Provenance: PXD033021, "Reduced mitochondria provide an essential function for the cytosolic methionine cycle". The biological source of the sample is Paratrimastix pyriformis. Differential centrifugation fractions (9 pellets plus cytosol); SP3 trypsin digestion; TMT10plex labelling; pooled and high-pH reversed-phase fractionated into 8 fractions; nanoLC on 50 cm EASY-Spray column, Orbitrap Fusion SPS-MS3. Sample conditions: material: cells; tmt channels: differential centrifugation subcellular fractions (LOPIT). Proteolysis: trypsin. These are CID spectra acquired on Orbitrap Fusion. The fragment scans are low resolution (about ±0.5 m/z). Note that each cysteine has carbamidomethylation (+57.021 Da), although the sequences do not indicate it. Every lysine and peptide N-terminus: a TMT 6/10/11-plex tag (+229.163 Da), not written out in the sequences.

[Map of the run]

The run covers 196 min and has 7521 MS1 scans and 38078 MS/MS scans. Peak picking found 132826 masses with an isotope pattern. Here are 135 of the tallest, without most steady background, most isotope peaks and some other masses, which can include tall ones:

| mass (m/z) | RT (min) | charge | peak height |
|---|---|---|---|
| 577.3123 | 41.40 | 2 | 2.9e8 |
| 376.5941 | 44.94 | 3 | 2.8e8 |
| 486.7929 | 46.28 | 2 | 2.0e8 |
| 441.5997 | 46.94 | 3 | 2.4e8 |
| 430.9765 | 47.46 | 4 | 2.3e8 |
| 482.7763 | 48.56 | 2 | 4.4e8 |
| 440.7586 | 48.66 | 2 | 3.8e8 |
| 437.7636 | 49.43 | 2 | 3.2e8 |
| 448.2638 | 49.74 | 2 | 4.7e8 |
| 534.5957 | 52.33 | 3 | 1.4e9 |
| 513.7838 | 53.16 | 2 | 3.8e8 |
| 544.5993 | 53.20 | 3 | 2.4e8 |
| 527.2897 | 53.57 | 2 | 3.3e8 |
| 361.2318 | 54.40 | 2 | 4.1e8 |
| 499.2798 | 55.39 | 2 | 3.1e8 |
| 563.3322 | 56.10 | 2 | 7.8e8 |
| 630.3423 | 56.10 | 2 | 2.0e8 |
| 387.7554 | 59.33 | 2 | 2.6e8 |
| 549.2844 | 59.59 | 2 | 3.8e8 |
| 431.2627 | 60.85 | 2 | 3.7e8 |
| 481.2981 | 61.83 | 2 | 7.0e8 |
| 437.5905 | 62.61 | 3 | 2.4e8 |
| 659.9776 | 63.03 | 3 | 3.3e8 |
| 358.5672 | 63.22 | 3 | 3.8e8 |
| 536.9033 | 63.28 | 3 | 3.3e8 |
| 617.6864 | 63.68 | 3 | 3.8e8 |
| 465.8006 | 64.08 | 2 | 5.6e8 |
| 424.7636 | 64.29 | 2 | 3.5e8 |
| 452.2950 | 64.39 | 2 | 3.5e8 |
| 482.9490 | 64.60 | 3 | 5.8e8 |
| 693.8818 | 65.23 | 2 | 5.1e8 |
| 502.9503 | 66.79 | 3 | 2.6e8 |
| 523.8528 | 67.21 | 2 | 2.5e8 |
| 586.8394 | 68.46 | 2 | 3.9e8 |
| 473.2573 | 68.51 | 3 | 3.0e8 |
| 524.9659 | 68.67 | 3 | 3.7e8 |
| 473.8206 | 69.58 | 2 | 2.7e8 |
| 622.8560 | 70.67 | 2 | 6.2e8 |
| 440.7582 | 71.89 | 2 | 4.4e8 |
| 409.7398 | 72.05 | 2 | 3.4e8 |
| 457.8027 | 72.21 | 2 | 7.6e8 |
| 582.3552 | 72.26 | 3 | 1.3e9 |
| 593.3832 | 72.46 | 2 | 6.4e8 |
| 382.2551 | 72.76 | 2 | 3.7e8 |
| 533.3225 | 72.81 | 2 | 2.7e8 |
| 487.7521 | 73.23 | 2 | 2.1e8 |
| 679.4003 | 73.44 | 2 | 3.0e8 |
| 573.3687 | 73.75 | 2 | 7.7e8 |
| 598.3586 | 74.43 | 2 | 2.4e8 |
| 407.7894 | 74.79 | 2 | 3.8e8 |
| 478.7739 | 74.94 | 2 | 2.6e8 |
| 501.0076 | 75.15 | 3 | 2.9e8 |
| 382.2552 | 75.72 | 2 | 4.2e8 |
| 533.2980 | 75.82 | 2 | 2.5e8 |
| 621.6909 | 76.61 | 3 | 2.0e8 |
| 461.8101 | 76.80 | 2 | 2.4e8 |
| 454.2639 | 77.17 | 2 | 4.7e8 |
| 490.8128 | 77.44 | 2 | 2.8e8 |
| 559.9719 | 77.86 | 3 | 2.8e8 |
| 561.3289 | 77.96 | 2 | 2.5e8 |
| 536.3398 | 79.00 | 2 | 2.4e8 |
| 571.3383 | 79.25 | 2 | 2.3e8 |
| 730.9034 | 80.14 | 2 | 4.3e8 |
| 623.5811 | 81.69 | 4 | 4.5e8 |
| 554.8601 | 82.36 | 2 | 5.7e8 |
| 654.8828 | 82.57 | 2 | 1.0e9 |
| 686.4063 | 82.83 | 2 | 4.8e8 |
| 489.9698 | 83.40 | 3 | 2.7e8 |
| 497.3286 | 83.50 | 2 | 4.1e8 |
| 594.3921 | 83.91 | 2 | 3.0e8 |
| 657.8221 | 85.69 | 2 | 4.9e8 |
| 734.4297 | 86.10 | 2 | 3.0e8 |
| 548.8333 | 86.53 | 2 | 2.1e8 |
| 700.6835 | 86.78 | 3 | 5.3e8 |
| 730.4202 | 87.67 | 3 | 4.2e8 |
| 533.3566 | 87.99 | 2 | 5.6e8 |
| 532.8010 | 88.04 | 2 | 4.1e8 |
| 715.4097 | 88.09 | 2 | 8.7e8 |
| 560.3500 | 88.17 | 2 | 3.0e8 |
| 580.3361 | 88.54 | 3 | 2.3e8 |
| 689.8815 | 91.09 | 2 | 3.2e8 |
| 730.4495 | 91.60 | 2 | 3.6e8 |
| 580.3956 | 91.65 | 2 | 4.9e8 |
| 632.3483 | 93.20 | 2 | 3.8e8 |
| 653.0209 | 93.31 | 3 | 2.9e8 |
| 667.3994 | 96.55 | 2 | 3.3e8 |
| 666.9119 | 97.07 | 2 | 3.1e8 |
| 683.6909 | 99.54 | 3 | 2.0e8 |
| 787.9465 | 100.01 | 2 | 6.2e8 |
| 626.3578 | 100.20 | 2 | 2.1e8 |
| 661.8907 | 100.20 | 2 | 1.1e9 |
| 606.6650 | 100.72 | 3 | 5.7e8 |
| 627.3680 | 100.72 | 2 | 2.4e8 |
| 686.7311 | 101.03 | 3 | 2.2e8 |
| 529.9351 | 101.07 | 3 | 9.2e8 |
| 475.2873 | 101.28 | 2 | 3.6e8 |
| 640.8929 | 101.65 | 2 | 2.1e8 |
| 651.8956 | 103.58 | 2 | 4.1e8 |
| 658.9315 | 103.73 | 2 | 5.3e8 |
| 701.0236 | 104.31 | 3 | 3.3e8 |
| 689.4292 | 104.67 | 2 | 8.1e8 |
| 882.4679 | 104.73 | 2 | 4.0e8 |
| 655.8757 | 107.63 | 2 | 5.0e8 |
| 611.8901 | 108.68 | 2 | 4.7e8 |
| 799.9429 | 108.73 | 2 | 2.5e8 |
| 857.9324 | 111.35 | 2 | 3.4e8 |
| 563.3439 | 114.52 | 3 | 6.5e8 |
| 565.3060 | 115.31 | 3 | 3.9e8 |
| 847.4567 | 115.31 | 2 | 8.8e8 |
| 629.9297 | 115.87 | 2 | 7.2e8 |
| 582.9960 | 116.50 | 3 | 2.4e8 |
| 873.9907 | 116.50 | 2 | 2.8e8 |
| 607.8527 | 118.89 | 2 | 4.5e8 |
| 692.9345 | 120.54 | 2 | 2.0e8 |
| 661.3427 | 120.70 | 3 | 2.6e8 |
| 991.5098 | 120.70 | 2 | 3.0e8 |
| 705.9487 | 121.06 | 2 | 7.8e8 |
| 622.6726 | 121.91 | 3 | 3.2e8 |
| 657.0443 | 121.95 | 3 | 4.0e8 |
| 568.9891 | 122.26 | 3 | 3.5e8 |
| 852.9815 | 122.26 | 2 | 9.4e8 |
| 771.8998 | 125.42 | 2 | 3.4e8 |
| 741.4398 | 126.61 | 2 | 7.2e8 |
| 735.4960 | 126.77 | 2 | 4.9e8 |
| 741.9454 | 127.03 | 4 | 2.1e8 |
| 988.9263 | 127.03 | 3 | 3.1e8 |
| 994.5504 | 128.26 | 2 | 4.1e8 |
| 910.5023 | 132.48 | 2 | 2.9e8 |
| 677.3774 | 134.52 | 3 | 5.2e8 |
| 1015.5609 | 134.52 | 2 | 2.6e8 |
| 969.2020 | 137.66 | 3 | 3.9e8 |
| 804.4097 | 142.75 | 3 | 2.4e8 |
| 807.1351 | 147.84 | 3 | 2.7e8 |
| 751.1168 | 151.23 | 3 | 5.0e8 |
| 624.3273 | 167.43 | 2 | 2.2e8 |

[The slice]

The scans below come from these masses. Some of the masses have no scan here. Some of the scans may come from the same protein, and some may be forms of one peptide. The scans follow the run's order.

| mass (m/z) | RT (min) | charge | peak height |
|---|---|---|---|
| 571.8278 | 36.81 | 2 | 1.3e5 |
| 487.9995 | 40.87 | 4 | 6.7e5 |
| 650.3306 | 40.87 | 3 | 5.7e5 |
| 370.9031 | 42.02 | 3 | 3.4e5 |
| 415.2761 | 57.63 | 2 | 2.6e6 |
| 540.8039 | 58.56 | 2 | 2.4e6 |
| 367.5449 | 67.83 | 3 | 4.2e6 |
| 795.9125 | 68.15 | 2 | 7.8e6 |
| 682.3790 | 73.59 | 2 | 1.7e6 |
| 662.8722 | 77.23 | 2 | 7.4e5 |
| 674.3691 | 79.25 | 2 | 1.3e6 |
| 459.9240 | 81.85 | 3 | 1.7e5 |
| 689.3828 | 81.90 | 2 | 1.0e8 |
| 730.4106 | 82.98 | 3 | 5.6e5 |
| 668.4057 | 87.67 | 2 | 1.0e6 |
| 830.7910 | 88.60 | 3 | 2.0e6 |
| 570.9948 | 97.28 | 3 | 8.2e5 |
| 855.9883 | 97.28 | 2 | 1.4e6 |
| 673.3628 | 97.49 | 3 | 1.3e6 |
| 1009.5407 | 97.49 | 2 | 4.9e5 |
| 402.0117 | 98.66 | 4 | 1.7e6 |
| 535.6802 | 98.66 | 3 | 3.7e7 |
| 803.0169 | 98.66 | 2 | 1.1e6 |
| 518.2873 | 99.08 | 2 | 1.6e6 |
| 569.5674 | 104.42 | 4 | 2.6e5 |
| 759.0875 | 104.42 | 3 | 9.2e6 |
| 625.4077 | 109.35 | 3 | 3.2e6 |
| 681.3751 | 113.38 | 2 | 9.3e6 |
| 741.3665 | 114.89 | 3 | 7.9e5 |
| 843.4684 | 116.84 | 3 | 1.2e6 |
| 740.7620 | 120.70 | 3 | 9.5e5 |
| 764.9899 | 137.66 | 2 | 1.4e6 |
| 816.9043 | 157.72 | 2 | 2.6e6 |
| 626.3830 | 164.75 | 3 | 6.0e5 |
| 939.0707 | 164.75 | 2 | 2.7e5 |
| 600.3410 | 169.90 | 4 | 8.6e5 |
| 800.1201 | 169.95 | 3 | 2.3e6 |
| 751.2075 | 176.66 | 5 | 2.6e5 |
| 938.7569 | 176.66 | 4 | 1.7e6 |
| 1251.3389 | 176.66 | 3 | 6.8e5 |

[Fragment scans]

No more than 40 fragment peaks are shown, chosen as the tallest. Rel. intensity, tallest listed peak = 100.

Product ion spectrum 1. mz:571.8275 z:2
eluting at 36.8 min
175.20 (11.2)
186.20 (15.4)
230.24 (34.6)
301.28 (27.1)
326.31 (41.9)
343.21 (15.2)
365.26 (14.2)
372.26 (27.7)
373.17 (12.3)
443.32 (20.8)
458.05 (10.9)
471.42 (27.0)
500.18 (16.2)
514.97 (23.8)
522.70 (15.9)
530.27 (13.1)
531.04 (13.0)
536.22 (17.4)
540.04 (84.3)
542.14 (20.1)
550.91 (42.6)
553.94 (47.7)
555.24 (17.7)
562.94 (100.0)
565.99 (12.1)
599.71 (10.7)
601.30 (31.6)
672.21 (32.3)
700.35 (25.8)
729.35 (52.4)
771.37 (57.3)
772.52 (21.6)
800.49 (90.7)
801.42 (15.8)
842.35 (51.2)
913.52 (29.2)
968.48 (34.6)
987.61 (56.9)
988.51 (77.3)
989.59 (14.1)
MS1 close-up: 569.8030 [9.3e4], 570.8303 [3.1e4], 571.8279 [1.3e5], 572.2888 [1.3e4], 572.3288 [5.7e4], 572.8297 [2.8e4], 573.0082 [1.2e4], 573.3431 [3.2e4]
Assignments: 562.94 prec-H2O++, 800.49 b8, 771.37 y9, 729.35 b7, 842.35 y10, 968.48 b10, 672.21 b6, 601.30 b5, 372.26 b2, 301.28 b1, 471.42 y5, 700.35 y8, 772.52 y9 iso1, 443.32 b3, 542.14 y6, 801.42 b8 iso1, 343.21 y3, 530.27 b4, 175.20 y1
Assignment: AAASAAGAPAR
How sure: very strong, 99%
Close rivals: none in contention

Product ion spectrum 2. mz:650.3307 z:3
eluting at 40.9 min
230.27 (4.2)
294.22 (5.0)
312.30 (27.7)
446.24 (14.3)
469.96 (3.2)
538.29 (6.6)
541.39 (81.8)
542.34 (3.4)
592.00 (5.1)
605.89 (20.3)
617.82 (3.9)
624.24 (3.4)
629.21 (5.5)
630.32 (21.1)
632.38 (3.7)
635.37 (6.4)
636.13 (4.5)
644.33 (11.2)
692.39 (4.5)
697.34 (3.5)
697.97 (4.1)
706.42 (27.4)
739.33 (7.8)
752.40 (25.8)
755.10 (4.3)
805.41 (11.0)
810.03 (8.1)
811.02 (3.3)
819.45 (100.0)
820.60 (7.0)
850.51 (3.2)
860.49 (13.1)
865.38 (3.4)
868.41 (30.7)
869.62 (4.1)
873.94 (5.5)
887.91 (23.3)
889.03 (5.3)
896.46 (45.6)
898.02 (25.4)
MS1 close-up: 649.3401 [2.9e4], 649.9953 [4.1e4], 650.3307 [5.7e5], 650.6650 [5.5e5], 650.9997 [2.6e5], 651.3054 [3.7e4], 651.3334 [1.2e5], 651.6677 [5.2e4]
Assignments: 819.45 b10++, 541.39 b5++, 868.41 y7, 312.30 y2, 706.42 b8++, 752.40 y10++, 887.91 b11++, 605.89 b6++, 446.24 b2, 644.33 prec-H2O+++, 810.03 y11++, 739.33 y6, 538.29 y4, 635.37 y5-NH3, 294.22 y2-H2O, 755.10 b9++, 697.34 b8-H2O++
Assignment: TDKYDESNPEHR
How sure: very strong, 99%
Close rivals: none in contention

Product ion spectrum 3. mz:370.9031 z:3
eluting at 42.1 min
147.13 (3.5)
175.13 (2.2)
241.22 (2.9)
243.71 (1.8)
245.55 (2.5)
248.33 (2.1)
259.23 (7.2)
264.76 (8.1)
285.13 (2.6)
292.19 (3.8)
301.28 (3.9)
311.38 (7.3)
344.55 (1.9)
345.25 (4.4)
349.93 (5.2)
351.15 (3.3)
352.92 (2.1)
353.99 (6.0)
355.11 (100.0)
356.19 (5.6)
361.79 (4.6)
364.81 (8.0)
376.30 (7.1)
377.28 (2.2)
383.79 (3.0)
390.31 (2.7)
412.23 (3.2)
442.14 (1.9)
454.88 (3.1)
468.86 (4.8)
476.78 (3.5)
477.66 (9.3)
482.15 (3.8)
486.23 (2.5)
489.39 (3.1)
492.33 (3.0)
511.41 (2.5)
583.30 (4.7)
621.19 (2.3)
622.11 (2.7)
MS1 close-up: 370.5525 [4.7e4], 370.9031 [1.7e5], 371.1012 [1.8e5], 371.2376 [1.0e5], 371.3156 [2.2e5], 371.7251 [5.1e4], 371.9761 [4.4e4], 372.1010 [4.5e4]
Assignments: 264.76 b3++, 583.30 y5, 301.28 b1, 292.19 y5++, 486.23 y4, 175.13 y1
Assignment: AARPPTLR
How sure: very strong, 99%
Close rivals: none in contention

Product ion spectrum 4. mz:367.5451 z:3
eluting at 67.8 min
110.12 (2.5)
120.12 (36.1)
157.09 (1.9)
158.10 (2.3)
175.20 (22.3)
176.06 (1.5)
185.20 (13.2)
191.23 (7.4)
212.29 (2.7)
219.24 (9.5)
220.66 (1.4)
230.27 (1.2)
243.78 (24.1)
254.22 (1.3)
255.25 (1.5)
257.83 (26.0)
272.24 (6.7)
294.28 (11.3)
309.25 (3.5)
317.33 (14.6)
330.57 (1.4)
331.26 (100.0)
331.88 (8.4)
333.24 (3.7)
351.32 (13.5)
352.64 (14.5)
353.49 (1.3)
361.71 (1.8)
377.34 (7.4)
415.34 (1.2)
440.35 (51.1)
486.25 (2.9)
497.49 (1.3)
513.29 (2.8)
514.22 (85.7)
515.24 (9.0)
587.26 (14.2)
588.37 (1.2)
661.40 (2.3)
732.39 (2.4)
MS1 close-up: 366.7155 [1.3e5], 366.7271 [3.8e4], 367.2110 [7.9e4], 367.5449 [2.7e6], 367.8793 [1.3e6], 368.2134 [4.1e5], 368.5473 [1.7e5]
Assignments: 331.26 b3++, 514.22 b2, 440.35 y4, 120.12 imm F, 257.83 b2++, 175.20 y1, 587.26 y5, 351.32 y3-H2O, 185.20 y3++, 294.28 y5++, 515.24 b2 iso1, 377.34 b1, 272.24 y2, 110.12 imm H, 732.39 b4, 661.40 b3, 158.10 y1-NH3, 588.37 y5 iso1
Assignment: FHFAPPR
How sure: very strong, 99%
Close rivals: none in contention

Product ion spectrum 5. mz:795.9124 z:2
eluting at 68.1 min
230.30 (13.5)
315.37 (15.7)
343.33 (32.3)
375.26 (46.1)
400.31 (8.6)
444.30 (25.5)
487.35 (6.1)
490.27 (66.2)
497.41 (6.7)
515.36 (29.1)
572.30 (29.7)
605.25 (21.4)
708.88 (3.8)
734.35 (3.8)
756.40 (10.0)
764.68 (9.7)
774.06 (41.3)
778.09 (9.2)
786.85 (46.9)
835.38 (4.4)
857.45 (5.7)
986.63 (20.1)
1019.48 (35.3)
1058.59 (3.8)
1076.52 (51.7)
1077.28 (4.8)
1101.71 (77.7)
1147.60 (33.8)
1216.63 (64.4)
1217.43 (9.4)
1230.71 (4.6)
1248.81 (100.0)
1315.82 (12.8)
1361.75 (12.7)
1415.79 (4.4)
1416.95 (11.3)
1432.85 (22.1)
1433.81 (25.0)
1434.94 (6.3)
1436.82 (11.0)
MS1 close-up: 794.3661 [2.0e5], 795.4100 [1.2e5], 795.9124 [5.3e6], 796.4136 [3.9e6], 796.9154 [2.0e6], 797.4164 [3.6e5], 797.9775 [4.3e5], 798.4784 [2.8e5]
Assignments: 1248.81 y12, 1101.71 b9, 490.27 y4, 1216.63 b10, 1076.52 y10, 786.85 prec-H2O++, 375.26 y3, 1019.48 y9, 1147.60 y11, 343.33 b1, 572.30 b4, 515.36 b3, 444.30 b2, 605.25 y5, 986.63 b8, 315.37 a1, 1315.82 b11, 756.40 b6, 1217.43 b10 iso1, 497.41 b3-H2O, 487.35 a3, 857.45 b7, 1230.71 y12-H2O, 835.38 y7, 734.35 y6, 1058.59 y10-H2O
Assignment: ITAGPSTEDDVTR
How sure: very strong, 99%
Close rivals: none in contention

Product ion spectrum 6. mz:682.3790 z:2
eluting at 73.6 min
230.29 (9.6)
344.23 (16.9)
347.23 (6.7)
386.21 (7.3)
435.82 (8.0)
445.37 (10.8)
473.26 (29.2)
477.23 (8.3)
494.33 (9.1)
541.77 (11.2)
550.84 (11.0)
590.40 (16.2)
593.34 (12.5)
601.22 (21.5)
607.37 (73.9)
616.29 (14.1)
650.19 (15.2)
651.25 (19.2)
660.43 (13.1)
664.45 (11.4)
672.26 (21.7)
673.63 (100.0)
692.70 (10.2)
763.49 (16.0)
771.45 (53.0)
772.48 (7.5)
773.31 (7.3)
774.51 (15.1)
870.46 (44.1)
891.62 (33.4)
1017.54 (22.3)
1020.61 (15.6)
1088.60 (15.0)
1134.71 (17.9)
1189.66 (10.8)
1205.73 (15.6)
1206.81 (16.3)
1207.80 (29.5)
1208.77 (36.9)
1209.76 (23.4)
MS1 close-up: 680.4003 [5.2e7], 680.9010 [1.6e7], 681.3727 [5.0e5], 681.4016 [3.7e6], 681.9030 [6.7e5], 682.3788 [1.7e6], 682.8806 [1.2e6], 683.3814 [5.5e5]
Assignments: 673.63 prec-H2O++, 771.45 b5, 870.46 b6, 891.62 y8, 473.26 b2, 1017.54 b7, 672.26 b4, 601.22 b3, 344.23 b1, 763.49 y7, 1020.61 y9, 1088.60 b8, 593.34 y5, 445.37 a2, 1189.66 b9, 494.33 y4, 477.23 y4-NH3, 772.48 b5 iso1, 347.23 y3
Assignment: NEQAVVFATR
How sure: very strong, 99%
Close rivals: none in contention

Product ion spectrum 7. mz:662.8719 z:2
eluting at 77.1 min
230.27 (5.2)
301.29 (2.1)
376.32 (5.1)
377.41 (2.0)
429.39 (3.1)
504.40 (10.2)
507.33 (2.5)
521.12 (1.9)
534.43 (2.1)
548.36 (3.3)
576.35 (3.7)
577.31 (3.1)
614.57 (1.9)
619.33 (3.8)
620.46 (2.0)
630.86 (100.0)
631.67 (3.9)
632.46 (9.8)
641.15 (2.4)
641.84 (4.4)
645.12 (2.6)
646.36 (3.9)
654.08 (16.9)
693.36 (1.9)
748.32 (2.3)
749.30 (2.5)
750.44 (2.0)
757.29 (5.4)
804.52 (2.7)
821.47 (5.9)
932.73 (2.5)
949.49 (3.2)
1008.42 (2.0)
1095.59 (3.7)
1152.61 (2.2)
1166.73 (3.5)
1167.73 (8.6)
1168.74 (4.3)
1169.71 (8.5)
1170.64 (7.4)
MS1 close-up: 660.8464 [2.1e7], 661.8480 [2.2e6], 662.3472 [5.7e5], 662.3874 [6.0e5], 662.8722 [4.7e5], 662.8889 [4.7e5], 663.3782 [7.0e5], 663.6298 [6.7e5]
Assignments: 654.08 prec-H2O++, 504.40 y3, 821.47 b5, 376.32 y1, 619.33 y4, 949.49 b7, 301.29 a1, 620.46 y4 iso1
Assignment: VM(ox)VMDAGK
How sure: moderate, 70%
Close rivals: VMVM(ox)DAGK, very weak, 20%
The fragments leave the site open.

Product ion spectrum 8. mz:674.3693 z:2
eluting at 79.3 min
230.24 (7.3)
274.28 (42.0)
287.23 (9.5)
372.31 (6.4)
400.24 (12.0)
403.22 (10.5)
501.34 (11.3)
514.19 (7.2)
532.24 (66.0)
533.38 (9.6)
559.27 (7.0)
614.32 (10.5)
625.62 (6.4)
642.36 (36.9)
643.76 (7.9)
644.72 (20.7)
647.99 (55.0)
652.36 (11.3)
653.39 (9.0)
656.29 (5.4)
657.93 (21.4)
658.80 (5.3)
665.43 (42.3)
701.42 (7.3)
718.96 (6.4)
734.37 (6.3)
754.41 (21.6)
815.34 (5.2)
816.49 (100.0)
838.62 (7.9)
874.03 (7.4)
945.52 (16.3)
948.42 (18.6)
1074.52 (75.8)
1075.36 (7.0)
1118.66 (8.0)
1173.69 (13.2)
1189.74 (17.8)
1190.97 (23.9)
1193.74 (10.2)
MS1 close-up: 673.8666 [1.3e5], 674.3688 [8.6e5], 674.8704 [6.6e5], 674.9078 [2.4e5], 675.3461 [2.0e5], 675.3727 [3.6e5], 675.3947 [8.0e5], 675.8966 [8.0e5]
Assignments: 816.49 b6, 1074.52 b8, 532.24 y4, 665.43 prec-H2O++, 274.28 y2, 948.42 y8, 945.52 b7, 1173.69 b9, 400.24 b2, 501.34 b3, 403.22 y3, 614.32 b4, 533.38 y4 iso1, 287.23 b1, 701.42 b5, 514.19 y4-H2O, 1075.36 b8 iso1, 372.31 a2, 734.37 y6
Assignment: GITLSDEEVR
How sure: very strong, 99%
Close rivals: none in contention

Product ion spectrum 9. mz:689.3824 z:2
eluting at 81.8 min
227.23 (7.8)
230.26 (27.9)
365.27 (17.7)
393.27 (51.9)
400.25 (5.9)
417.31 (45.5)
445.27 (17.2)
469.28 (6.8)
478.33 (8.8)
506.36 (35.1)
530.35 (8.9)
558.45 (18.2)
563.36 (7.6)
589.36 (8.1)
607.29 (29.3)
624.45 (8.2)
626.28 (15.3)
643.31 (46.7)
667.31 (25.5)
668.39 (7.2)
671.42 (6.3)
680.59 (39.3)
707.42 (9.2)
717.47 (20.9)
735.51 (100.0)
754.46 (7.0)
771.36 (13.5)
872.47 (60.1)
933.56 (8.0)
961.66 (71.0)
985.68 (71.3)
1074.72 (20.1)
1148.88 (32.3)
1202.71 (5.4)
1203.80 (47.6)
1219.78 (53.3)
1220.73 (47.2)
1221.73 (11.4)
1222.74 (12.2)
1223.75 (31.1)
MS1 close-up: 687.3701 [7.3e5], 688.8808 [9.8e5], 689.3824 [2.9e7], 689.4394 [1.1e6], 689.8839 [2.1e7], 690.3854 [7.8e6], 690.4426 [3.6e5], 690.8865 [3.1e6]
Assignments: 735.51 b4, 985.68 y8, 961.66 b6, 872.47 y7, 393.27 b1, 1203.80 b8, 643.31 y5, 417.31 y3, 680.59 prec-H2O++, 506.36 b2, 607.29 b3, 717.47 b4-H2O, 1074.72 b7, 365.27 a1, 626.28 y5-NH3, 771.36 y6, 707.42 a4, 478.33 a2, 589.36 b3-H2O, 933.56 a6, 754.46 y6-NH3, 400.25 y3-NH3
Assignment: YLTQPELER
How sure: very strong, 99%
Close rivals: none in contention

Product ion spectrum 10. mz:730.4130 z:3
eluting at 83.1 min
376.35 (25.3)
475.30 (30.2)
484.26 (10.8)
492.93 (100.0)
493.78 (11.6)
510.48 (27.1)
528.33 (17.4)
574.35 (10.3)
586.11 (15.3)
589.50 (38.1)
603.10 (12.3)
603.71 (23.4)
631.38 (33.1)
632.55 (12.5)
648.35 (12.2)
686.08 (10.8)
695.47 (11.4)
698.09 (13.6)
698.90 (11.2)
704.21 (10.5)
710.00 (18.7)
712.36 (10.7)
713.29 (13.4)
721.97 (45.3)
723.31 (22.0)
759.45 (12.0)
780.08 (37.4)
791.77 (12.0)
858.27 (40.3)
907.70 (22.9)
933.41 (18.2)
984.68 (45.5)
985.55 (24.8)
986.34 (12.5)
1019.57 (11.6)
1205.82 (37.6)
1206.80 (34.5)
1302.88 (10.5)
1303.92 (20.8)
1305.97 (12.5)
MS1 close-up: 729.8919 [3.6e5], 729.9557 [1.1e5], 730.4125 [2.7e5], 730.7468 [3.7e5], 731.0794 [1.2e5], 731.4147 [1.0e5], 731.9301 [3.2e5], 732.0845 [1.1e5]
Assignments: 492.93 y7++, 984.68 y7, 858.27 b15++, 1205.82 b10, 780.08 b13++, 1206.80 b10 iso1, 631.38 y4, 475.30 y2, 510.48 b9++, 376.35 y1, 985.55 y7 iso1, 603.71 b10++, 907.70 b16++, 723.31 b5, 586.11 y8++, 632.55 y4 iso1, 759.45 y5, 1019.57 b9, 695.47 a5, 1302.88 b11, 574.35 y3
Assignment: HEGAVPAAGWPQQGVVK
How sure: very strong, 99%
Close rivals: none in contention

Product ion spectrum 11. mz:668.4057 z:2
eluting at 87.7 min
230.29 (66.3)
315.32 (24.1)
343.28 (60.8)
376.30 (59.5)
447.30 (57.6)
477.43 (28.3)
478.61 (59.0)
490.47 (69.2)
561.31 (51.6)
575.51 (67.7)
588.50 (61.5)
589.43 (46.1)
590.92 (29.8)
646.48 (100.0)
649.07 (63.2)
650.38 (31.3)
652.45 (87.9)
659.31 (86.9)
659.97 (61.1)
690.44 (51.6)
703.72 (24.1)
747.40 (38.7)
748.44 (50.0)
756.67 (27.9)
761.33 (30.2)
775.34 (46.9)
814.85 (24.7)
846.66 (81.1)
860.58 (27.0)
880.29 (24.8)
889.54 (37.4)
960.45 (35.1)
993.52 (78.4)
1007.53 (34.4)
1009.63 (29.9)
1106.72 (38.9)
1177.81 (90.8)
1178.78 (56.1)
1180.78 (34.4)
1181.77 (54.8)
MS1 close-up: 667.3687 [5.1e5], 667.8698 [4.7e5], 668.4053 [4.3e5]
Assignments: 646.48 y4, 659.31 prec-H2O++, 846.66 y6, 993.52 y7, 490.47 b2, 575.51 y3, 343.28 b1, 376.30 y1, 447.30 y2, 690.44 b4, 561.31 b3, 775.34 y5, 889.54 b6, 960.45 b7, 761.33 b5, 315.32 a1
Assignment: LFAEAQAK
How sure: very strong, 99%
Close rivals: none in contention

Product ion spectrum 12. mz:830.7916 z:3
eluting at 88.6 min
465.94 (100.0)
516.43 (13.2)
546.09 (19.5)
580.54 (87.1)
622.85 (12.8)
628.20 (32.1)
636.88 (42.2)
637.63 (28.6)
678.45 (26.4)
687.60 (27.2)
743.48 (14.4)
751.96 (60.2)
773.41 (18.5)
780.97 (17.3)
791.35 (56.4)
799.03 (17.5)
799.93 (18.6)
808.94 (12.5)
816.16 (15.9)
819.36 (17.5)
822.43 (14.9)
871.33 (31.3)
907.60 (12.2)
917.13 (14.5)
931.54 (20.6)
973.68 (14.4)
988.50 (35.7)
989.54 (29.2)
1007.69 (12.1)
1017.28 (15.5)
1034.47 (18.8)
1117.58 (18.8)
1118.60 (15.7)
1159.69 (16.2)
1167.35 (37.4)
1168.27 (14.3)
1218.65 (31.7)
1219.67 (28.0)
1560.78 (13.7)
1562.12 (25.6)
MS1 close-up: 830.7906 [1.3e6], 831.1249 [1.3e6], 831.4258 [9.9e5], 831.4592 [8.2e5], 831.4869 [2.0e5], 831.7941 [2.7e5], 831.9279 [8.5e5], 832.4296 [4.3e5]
Assignments: 465.94 b4++, 580.54 b6++, 751.96 b9++, 636.88 b7++, 988.50 y10, 1218.65 y12, 1219.67 y12 iso1, 687.60 b8++, 931.54 y9, 1117.58 y11, 799.93 b11-H2O++, 773.41 y7, 1159.69 b6, 1118.60 y11 iso1, 1560.78 y15, 516.43 b5++, 808.94 b11++, 907.60 b13-H2O++, 1007.69 b15-H2O++
Assignment: DKLDTQITEGGTNLSVGQR
How sure: very strong, 99%
Close rivals: none in contention

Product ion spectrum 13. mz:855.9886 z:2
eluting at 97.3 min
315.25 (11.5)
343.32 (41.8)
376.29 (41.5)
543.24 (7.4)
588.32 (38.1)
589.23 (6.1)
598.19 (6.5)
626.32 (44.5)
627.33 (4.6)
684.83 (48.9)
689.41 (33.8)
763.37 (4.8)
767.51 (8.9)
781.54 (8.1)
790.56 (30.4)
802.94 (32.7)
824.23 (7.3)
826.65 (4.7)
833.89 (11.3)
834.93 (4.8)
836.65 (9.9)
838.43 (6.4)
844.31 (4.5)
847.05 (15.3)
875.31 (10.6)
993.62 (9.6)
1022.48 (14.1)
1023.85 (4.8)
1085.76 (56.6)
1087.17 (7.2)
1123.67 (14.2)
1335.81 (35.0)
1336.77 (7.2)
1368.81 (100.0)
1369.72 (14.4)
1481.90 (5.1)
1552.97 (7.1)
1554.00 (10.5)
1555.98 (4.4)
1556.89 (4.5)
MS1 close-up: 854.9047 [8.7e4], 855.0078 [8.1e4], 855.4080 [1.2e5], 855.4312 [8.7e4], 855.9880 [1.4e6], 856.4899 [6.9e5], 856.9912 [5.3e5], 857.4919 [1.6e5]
Assignments: 1368.81 y11, 1085.76 y8, 684.83 y11++, 626.32 b4, 343.32 b1, 376.29 y1, 588.32 y3, 1335.81 b11, 689.41 y4, 847.05 prec-H2O++, 1369.72 y11 iso1, 1123.67 b9, 1022.48 b8, 315.25 a1, 875.31 y6, 836.65 b6, 543.24 y8++, 1336.77 b11 iso1, 589.23 y3 iso1, 627.33 b4 iso1
Assignment: LPGEPLGETPDK
How sure: very strong, 99%
Close rivals: none in contention

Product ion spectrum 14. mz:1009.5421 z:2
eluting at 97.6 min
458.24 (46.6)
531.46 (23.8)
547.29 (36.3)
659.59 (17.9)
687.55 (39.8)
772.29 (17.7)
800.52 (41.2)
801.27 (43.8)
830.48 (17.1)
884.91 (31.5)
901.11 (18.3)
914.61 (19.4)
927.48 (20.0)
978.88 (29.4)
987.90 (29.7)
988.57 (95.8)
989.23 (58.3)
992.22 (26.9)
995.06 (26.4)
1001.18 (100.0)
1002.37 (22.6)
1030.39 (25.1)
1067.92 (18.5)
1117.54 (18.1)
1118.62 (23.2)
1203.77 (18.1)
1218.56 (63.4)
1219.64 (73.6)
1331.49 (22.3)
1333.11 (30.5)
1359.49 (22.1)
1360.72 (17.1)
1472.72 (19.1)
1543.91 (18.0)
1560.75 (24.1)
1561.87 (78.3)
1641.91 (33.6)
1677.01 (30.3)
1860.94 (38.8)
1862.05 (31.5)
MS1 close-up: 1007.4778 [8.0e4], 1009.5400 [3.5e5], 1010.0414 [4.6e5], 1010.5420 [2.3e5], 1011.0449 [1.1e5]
Against scan 12, this peptide measures about 472.28 Da lighter. Shared peaks include that scan's y10, y11, y12 and y15. Moved by the same mass: scan 12's b6 to 687.55 (b4 here).
Assignments: 988.57 y10, 1218.56 y12, 458.24 b2, 800.52 b5, 687.55 b4, 1030.39 b7, 1560.75 y15, 531.46 a3, 1331.49 y13, 1359.49 b11, 1472.72 b12, 1117.54 y11, 659.59 y6 or a4
Assignment: LDTQITEGGTNLSVGQR
How sure: strong, 90%
Close rivals: none in contention

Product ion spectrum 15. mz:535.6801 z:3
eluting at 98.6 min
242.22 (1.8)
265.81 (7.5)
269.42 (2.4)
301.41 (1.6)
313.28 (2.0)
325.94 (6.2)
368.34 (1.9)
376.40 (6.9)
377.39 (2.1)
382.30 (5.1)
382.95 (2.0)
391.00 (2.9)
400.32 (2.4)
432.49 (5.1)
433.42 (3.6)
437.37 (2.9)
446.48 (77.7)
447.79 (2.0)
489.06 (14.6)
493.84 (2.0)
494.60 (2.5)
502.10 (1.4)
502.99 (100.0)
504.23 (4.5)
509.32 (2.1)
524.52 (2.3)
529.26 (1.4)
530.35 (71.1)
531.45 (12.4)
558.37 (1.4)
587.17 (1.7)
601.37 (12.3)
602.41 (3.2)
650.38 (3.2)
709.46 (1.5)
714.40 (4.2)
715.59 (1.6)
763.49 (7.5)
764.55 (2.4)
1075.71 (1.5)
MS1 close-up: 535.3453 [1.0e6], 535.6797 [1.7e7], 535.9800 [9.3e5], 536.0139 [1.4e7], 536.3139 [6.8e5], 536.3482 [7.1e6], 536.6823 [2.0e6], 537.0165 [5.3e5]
Assignments: 502.99 b7++, 446.48 b6++, 530.35 y3, 531.45 y3 iso1, 601.37 y4, 265.81 y3++, 763.49 b5, 376.40 y1, 325.94 b4++, 714.40 y5, 602.41 y4 iso1, 650.38 b4, 437.37 b6-H2O++, 400.32 b2, 269.42 b3++, 764.55 b5 iso1, 377.39 y1 iso1, 509.32 a3, 493.84 b7-H2O++, 715.59 y5 iso1, 1075.71 b8
Assignment: VAHLLQLAPGK
How sure: very strong, 99%
Close rivals: none in contention

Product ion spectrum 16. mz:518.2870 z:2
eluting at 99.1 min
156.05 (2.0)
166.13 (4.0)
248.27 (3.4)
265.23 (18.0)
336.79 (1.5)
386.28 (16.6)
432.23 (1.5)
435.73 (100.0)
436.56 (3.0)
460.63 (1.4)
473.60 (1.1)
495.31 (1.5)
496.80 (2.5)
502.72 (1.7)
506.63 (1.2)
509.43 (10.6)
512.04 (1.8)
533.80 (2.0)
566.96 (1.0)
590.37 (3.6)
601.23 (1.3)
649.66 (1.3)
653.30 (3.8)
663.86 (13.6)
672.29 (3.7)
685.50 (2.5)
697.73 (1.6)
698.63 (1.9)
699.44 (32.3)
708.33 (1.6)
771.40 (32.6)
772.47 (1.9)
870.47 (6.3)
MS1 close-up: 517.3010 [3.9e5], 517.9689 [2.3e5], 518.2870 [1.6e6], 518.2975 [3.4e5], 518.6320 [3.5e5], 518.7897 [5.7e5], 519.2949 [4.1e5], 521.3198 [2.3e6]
Relative to scan 6, this peptide measures about 328.18 Da lighter. Recurring here: that scan's b4, b5 and b6. Shifted by that mass: scan 6's y4 to 166.13 (y1 here), y5 to 265.23 (y2 here).
Assignments: 771.40 b5, 265.23 y2, 509.43 prec-H2O++, 870.47 b6, 166.13 y1, 672.29 b4, 248.27 y2-NH3, 772.47 b5 iso1
Assignment: NEQAVVF
How sure: very strong, 98%
Close rivals: none in contention

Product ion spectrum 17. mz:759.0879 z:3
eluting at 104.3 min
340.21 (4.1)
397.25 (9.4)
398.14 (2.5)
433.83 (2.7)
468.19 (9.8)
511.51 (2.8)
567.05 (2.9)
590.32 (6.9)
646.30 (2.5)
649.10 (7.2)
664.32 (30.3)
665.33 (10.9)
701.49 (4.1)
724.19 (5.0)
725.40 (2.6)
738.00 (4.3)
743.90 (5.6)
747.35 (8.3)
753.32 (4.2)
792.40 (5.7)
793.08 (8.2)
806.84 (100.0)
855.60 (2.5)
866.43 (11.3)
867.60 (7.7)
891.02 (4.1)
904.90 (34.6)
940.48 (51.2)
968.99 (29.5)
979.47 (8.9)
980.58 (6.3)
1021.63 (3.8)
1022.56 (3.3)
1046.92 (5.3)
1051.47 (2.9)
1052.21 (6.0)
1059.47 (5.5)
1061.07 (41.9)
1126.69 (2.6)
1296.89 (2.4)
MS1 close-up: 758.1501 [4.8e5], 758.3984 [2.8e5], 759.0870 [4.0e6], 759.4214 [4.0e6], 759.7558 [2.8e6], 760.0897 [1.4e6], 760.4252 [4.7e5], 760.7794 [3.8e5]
Assignments: 806.84 b10++, 940.48 b13++, 1061.07 b16++, 904.90 b12++, 664.32 y7, 968.99 b14++, 866.43 b6, 665.33 y7 iso1, 468.19 y5, 397.25 y4, 979.47 b7, 867.60 b6 iso1, 649.10 y10++, 590.32 b4, 980.58 b7 iso1, 753.32 b5, 340.21 y3, 1021.63 y8, 511.51 y8++, 1126.69 b8, 646.30 y7-H2O, 398.14 y4 iso1
Assignment: SGSEYLIFQKPVAGPSH
How sure: very strong, 99%
Close rivals: none in contention

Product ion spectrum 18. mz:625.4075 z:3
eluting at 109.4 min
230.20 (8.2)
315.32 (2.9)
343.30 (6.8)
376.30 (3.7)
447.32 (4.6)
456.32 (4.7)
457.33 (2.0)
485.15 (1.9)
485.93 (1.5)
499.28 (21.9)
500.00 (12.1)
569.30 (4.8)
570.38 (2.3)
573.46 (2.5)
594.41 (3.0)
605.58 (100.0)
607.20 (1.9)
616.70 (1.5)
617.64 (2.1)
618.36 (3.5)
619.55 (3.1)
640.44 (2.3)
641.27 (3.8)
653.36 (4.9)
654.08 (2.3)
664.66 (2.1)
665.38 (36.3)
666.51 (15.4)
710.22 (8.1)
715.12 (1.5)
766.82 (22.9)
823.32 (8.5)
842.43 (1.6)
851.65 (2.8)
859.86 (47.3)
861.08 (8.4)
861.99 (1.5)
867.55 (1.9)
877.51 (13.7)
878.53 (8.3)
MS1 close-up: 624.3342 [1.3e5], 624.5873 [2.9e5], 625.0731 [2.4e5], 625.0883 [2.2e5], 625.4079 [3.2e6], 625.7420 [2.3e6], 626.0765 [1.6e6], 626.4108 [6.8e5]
Assignments: 605.58 b7++, 665.38 y4, 766.82 y10++, 499.28 b5++, 666.51 y4 iso1, 877.51 y6, 878.53 y6 iso1, 710.22 y9++, 343.30 b1, 653.36 y8++, 569.30 b3, 456.32 b2, 447.32 y2, 376.30 y1, 618.36 y7++, 594.41 y3, 315.32 a1, 640.44 b4, 570.38 b3 iso1
Assignment: IILAKPDAFAK
How sure: very strong, 99%
Close rivals: none in contention

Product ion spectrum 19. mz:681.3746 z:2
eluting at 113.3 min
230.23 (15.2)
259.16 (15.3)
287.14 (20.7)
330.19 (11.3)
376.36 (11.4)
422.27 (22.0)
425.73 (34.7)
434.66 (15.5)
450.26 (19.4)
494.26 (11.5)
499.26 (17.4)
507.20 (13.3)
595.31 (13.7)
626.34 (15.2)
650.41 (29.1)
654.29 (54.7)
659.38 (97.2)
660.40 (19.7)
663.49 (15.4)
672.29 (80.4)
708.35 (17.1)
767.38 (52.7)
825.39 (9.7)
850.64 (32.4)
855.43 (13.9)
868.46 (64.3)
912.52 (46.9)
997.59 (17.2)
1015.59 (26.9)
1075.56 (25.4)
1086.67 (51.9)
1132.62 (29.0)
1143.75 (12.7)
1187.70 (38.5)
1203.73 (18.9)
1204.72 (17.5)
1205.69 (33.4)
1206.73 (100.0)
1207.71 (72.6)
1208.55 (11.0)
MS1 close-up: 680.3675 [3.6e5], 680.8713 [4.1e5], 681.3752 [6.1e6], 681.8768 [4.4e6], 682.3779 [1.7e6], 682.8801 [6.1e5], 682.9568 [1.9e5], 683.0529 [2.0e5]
Assignments: 672.29 prec-H2O++, 868.46 b6, 654.29 b4, 767.38 b5, 1086.67 b8, 912.52 y8, 1187.70 b9, 1015.59 b7, 1075.56 y9, 422.27 a2, 287.14 b1, 450.26 b2, 997.59 b7-H2O, 708.35 y6, 259.16 a1 or y2-NH3, 626.34 a4, 855.43 y7, 595.31 y5, 507.20 b3, 494.26 y4, 330.19 y3-NH3
Assignment: GYGFITFATR
How sure: very strong, 99%
Close rivals: none in contention

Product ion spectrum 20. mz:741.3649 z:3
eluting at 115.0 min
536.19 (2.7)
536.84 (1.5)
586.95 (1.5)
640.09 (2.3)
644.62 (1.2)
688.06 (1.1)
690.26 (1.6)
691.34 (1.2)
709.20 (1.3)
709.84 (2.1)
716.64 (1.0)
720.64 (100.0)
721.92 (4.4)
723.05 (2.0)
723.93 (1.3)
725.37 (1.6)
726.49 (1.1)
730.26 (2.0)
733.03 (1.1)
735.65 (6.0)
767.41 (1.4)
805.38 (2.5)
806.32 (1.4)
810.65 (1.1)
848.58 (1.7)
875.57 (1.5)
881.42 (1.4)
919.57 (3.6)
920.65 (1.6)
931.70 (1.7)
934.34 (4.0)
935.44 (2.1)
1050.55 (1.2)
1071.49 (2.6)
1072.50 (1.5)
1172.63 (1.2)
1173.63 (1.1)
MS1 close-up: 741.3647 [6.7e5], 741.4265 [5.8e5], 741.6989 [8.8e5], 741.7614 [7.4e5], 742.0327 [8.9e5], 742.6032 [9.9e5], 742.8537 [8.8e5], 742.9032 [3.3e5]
Assignments: 934.34 y7, 919.57 b6, 536.19 y8++, 1071.49 y8, 805.38 y6, 935.44 y7 iso1, 709.84 b10++, 920.65 b6 iso1, 1072.50 y8 iso1, 806.32 y6 iso1
Assignment: YNLDLAMTHEDSEIWR
How sure: very strong, 99%
Close rivals: none in contention

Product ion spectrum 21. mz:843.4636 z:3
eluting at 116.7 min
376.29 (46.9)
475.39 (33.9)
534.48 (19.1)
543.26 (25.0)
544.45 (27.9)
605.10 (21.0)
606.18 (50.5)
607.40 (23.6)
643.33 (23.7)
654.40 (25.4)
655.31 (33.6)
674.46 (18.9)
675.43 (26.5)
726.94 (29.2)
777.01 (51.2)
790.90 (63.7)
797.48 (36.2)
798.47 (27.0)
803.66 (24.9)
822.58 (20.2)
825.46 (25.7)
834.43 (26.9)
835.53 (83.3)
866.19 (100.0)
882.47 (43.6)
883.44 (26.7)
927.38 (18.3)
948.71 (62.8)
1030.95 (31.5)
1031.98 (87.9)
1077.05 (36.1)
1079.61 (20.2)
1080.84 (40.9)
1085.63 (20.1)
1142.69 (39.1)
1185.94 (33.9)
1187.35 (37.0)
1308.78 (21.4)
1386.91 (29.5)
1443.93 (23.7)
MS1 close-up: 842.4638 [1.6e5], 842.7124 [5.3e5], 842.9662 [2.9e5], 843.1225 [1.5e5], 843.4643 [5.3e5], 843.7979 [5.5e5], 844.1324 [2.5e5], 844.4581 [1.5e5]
Assignments: 835.53 y5, 790.90 b13++, 948.71 y6, 376.29 y1, 1142.69 y8, 1077.05 b18++, 475.39 y2, 1386.91 b11, 675.43 y4, 543.26 y7++ or b8++, 1443.93 y11 or b12, 643.33 b4, 1085.63 y7 or b8, 927.38 b15++
Assignment: IGNELNQSMGLGHICSIVK
How sure: very strong, 99%
Close rivals: none in contention

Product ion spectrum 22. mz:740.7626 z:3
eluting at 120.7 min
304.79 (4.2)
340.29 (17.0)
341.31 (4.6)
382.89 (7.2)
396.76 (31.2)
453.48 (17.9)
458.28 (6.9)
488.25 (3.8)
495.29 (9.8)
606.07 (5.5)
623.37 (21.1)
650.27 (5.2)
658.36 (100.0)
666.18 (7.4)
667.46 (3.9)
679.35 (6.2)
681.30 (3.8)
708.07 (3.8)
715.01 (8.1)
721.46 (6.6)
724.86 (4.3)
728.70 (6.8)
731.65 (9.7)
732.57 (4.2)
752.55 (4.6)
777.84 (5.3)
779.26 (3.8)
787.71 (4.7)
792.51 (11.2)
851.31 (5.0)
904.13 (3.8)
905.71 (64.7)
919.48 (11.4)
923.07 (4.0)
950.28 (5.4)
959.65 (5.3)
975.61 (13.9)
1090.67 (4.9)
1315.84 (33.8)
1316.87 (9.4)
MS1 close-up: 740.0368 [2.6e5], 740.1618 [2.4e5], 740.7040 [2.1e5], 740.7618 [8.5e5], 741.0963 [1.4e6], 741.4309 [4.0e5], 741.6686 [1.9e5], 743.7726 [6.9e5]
Assignments: 658.36 y12++, 905.71 b6, 1315.84 y12, 396.76 b5++, 623.37 b9++, 453.48 b6++, 340.29 b4++, 975.61 y9, 792.51 b5, 495.29 b2, 1316.87 y12 iso1, 715.01 y13++, 666.18 y6, 721.46 b11++, 679.35 b4, 777.84 b12++, 1090.67 y10, 304.79 b3++, 923.07 y17-H2O++, 488.25 y9++, 779.26 y7
Assignment: QHIAIIPQDPVLFSGSLR
How sure: very strong, 99%
Close rivals: none in contention

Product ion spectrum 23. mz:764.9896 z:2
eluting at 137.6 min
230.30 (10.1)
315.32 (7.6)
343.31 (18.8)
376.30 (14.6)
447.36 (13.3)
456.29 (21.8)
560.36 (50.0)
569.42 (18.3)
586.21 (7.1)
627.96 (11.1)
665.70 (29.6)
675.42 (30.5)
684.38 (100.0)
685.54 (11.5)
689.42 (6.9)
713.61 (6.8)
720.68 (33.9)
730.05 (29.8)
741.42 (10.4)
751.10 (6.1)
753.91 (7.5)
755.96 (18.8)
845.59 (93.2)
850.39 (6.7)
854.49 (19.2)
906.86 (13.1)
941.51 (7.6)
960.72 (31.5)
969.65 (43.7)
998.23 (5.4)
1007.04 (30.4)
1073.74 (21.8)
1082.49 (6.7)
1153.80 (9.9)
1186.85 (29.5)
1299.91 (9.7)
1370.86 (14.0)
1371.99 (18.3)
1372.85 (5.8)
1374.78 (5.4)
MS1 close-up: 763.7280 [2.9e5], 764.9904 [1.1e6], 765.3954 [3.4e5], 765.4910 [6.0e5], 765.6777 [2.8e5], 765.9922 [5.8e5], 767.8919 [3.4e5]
Assignments: 684.38 b4, 845.59 y6, 560.36 y3, 969.65 b7, 960.72 y7, 675.42 y4, 1186.85 y9, 456.29 b2, 1073.74 y8, 854.49 b6, 343.31 b1, 755.96 prec-H2O++, 569.42 b3, 376.30 y1, 447.36 y2, 685.54 b4 iso1, 741.42 b5, 1153.80 b9, 315.32 a1, 941.51 a7, 713.61 a5, 1082.49 b8
Assignment: ILLDGIDIAK
How sure: very strong, 99%
Close rivals: none in contention

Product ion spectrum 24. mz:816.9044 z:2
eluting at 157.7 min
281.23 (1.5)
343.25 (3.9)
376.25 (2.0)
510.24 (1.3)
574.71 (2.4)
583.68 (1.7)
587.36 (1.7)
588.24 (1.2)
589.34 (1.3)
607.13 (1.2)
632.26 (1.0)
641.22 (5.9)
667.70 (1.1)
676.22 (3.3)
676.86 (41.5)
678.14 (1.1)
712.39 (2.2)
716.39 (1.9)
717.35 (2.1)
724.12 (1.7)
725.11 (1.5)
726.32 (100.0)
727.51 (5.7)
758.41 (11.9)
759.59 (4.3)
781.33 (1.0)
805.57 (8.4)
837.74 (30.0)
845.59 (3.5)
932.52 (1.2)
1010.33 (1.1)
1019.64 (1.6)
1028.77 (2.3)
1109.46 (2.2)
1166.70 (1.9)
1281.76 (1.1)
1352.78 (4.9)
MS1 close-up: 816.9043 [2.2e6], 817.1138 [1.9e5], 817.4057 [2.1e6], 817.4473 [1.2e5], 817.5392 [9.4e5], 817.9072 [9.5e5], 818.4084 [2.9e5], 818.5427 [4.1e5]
Assignments: 1352.78 b10, 343.25 b1, 845.59 b5, 1166.70 b8, 1019.64 b7, 281.23 y2, 1281.76 b9
Assignment: LPFEESSFDAVY
How sure: strong, 90%
Close rivals: none in contention

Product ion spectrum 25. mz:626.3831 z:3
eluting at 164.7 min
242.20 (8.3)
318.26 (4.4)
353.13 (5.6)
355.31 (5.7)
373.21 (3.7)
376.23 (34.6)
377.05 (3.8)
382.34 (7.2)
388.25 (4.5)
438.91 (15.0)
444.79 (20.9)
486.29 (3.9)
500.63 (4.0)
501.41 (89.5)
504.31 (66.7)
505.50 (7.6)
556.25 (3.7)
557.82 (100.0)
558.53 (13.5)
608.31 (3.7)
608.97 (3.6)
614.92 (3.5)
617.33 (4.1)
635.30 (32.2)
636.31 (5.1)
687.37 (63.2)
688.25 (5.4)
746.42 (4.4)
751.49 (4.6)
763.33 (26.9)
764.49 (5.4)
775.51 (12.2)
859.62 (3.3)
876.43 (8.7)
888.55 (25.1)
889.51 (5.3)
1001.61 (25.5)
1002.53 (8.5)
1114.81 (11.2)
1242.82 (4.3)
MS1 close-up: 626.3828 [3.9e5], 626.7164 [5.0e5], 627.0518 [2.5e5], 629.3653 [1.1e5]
Assignments: 557.82 b8++, 501.41 b7++, 504.31 y2, 687.37 b10++, 376.23 y1, 635.30 y3, 763.33 y4, 1001.61 b7, 888.55 b6, 444.79 b6++, 438.91 y5++, 775.51 b5, 1114.81 b8, 876.43 y5, 1002.53 b7 iso1, 505.50 y2 iso1, 382.34 y4++, 764.49 y4 iso1, 889.51 b6 iso1, 636.31 y3 iso1, 751.49 b11++, 746.42 y4-NH3, 318.26 y3++, 1242.82 b9, 617.33 y3-H2O, 377.05 y1 iso1, 859.62 y5-NH3
Assignment: AFLDVIIIQMQK
How sure: very strong, 99%
Close rivals: none in contention

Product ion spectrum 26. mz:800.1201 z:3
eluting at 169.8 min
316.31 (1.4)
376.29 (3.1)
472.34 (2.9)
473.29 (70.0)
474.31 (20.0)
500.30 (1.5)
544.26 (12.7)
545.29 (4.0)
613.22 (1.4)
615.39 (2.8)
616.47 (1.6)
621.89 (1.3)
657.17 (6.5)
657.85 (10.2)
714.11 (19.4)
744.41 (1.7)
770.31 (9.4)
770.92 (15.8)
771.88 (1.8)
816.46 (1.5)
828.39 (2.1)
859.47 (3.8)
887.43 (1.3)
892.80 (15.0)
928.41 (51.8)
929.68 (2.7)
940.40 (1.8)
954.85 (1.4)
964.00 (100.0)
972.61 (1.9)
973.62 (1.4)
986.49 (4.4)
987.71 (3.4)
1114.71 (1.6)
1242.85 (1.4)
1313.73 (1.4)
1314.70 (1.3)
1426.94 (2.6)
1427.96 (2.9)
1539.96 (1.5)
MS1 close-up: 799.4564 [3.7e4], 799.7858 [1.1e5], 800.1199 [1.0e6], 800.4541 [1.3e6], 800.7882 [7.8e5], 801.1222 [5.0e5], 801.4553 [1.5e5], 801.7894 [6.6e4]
Assignments: 964.00 b17++, 473.29 y2, 928.41 b16++, 474.31 y2 iso1, 714.11 b12++, 770.92 b13++, 892.80 b15++, 544.26 y3, 657.85 b11++, 986.49 b8, 545.29 y3 iso1, 859.47 y6, 376.29 y1, 615.39 y4, 1426.94 b12, 828.39 b14++, 744.41 y5, 1539.96 b13, 816.46 b6, 1313.73 b11, 1314.70 b11 iso1
Assignment: AAAMLEAVQQAIIDEAAPK
How sure: very strong, 99%
Close rivals: none in contention

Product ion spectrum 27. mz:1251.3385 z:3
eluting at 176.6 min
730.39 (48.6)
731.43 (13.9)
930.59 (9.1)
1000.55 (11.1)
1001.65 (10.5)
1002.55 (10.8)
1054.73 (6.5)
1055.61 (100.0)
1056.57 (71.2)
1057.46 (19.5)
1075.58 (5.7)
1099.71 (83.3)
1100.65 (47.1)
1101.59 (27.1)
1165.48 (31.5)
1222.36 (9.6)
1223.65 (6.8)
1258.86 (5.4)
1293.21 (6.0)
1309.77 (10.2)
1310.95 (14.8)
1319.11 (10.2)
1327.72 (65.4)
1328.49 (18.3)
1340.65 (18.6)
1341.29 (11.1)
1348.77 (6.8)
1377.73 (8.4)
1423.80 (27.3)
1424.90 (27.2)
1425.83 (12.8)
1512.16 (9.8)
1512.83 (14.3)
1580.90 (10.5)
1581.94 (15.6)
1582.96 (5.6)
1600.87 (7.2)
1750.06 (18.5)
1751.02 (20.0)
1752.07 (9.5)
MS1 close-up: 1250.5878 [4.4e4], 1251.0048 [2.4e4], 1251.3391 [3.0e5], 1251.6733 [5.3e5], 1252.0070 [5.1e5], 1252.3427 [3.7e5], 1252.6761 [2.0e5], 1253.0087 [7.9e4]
Assignments: 1055.61 y7, 1099.71 b7, 1056.57 y7 iso1, 730.39 y4, 1100.65 b7 iso1, 1165.48 y19++, 1423.80 b10, 1424.90 b10 iso1, 1751.02 b13 iso1, 1750.06 b13, 731.43 y4 iso1, 1000.55 b6, 1309.77 b9, 1512.16 b25++, 1222.36 y20++, 1075.58 b17++
Assignment: LEWDQVVPLNPQTPGFVAFESLPEVPQEK
How sure: strong, 90%
Close rivals: none in contention

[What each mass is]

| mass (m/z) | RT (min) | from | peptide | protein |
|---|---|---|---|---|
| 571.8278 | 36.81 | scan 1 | AAASAAGAPAR | Eukaryotic translation initiation factor (A0ABQ8UW51) |
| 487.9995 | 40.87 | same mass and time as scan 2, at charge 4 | TDKYDESNPEHR | Sterol 4-C-methyltransferase strm-1 (A0ABQ8UBX8) |
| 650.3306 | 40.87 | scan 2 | TDKYDESNPEHR | Sterol 4-C-methyltransferase strm-1 (A0ABQ8UBX8) |
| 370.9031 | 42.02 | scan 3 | AARPPTLR | Multidrug resistance-associated protein (A0ABQ8UMA8) |
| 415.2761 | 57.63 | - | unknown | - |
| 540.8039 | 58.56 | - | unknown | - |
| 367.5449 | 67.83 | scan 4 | FHFAPPR | Sterol 4-C-methyltransferase strm-1 (A0ABQ8UBX8) |
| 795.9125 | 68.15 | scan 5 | ITAGPSTEDDVTR | Multidrug resistance-associated protein (A0ABQ8UMA8) |
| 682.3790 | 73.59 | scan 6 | NEQAVVFATR | UTP--glucose-1-phosphate uridylyltransferase (A0ABQ8UMH6) |
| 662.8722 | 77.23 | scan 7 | VM(ox)VMDAGK (site uncertain) | Multidrug resistance-associated protein (A0ABQ8UMA8) |
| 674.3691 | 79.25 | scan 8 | GITLSDEEVR | Sterol 4-C-methyltransferase strm-1 (A0ABQ8UBX8) |
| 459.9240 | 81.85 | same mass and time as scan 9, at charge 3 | YLTQPELER | Sterol 4-C-methyltransferase strm-1 (A0ABQ8UBX8) |
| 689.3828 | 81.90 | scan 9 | YLTQPELER | Sterol 4-C-methyltransferase strm-1 (A0ABQ8UBX8) |
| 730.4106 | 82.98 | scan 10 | HEGAVPAAGWPQQGVVK | a variant or close relative of Multidrug resistance-associated protein (A0ABQ8UMA8) |
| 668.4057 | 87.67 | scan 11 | LFAEAQAK | Sterol 4-C-methyltransferase strm-1 (A0ABQ8UBX8) |
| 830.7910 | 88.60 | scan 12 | DKLDTQITEGGTNLSVGQR | Multidrug resistance-associated protein (A0ABQ8UMA8) |
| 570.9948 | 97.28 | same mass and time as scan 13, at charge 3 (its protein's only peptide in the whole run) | LPGEPLGETPDK | DUF218 domain (A0ABQ8URY1) (rests on one peptide) |
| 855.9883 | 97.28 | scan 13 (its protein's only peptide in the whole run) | LPGEPLGETPDK | DUF218 domain (A0ABQ8URY1) (rests on one peptide) |
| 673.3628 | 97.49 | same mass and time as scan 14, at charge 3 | LDTQITEGGTNLSVGQR | Multidrug resistance-associated protein (A0ABQ8UMA8) |
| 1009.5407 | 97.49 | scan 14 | LDTQITEGGTNLSVGQR | Multidrug resistance-associated protein (A0ABQ8UMA8) |
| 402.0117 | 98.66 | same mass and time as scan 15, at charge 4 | VAHLLQLAPGK | Sterol 4-C-methyltransferase strm-1 (A0ABQ8UBX8) |
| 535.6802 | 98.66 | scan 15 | VAHLLQLAPGK | Sterol 4-C-methyltransferase strm-1 (A0ABQ8UBX8) |
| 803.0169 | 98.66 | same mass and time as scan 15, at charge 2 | VAHLLQLAPGK | Sterol 4-C-methyltransferase strm-1 (A0ABQ8UBX8) |
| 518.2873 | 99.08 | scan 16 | NEQAVVF | UTP--glucose-1-phosphate uridylyltransferase (A0ABQ8UMH6) |
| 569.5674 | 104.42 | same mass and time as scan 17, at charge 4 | SGSEYLIFQKPVAGPSH | Sterol 4-C-methyltransferase strm-1 (A0ABQ8UBX8) |
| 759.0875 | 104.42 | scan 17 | SGSEYLIFQKPVAGPSH | Sterol 4-C-methyltransferase strm-1 (A0ABQ8UBX8) |
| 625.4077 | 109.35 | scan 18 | IILAKPDAFAK | UTP--glucose-1-phosphate uridylyltransferase (A0ABQ8UMH6) |
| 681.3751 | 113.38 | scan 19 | GYGFITFATR | Eukaryotic translation initiation factor (A0ABQ8UW51) |
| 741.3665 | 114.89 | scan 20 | YNLDLAMTHEDSEIWR | Multidrug resistance-associated protein (A0ABQ8UMA8) |
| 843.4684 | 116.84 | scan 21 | IGNELNQSMGLGHICSIVK | Sterol 4-C-methyltransferase strm-1 (A0ABQ8UBX8) |
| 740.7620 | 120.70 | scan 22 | QHIAIIPQDPVLFSGSLR | Multidrug resistance-associated protein (A0ABQ8UMA8) |
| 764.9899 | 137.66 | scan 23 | ILLDGIDIAK | Multidrug resistance-associated protein (A0ABQ8UMA8) |
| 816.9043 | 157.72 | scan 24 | LPFEESSFDAVY | Sterol 4-C-methyltransferase strm-1 (A0ABQ8UBX8) |
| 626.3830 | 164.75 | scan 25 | AFLDVIIIQMQK | UTP--glucose-1-phosphate uridylyltransferase (A0ABQ8UMH6) |
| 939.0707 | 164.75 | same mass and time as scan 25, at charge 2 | AFLDVIIIQMQK | UTP--glucose-1-phosphate uridylyltransferase (A0ABQ8UMH6) |
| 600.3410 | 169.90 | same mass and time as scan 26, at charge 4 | AAAMLEAVQQAIIDEAAPK | Multidrug resistance-associated protein (A0ABQ8UMA8) |
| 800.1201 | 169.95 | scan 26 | AAAMLEAVQQAIIDEAAPK | Multidrug resistance-associated protein (A0ABQ8UMA8) |
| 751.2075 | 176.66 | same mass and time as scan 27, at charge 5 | LEWDQVVPLNPQTPGFVAFESLPEVPQEK | UTP--glucose-1-phosphate uridylyltransferase (A0ABQ8UMH6) |
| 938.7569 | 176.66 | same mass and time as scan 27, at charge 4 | LEWDQVVPLNPQTPGFVAFESLPEVPQEK | UTP--glucose-1-phosphate uridylyltransferase (A0ABQ8UMH6) |
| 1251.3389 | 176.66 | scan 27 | LEWDQVVPLNPQTPGFVAFESLPEVPQEK | UTP--glucose-1-phosphate uridylyltransferase (A0ABQ8UMH6) |

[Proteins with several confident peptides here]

- Scans 1 and 19: 2 peptides of Eukaryotic translation initiation factor (PAPYR_2185, A0ABQ8UW51). These scans cover residues 156-166 and 275-284 of its 311 residues.
- Scans 2, 4, 8, 9, 11, 15, 17, 21 and 24: 9 peptides of Sterol 4-C-methyltransferase strm-1 (PAPYR_9081, A0ABQ8UBX8). These scans cover residues 50-57, 84-90, 107-117, 143-171, 177-188, 195-203, 226-237 and 343-359 of its 359 residues.
- Scans 3, 5, 7, 10, 12, 14, 20, 22, 23 and 26: 10 peptides of Multidrug resistance-associated protein (PAPYR_3321, A0ABQ8UMA8) or of its close relatives.
- Scans 6, 16, 18, 25 and 27: 5 peptides of UTP--glucose-1-phosphate uridylyltransferase (PAPYR_4416, A0ABQ8UMH6). These scans cover residues 40-68, 105-116, 658-667 and 712-722 of its 969 residues.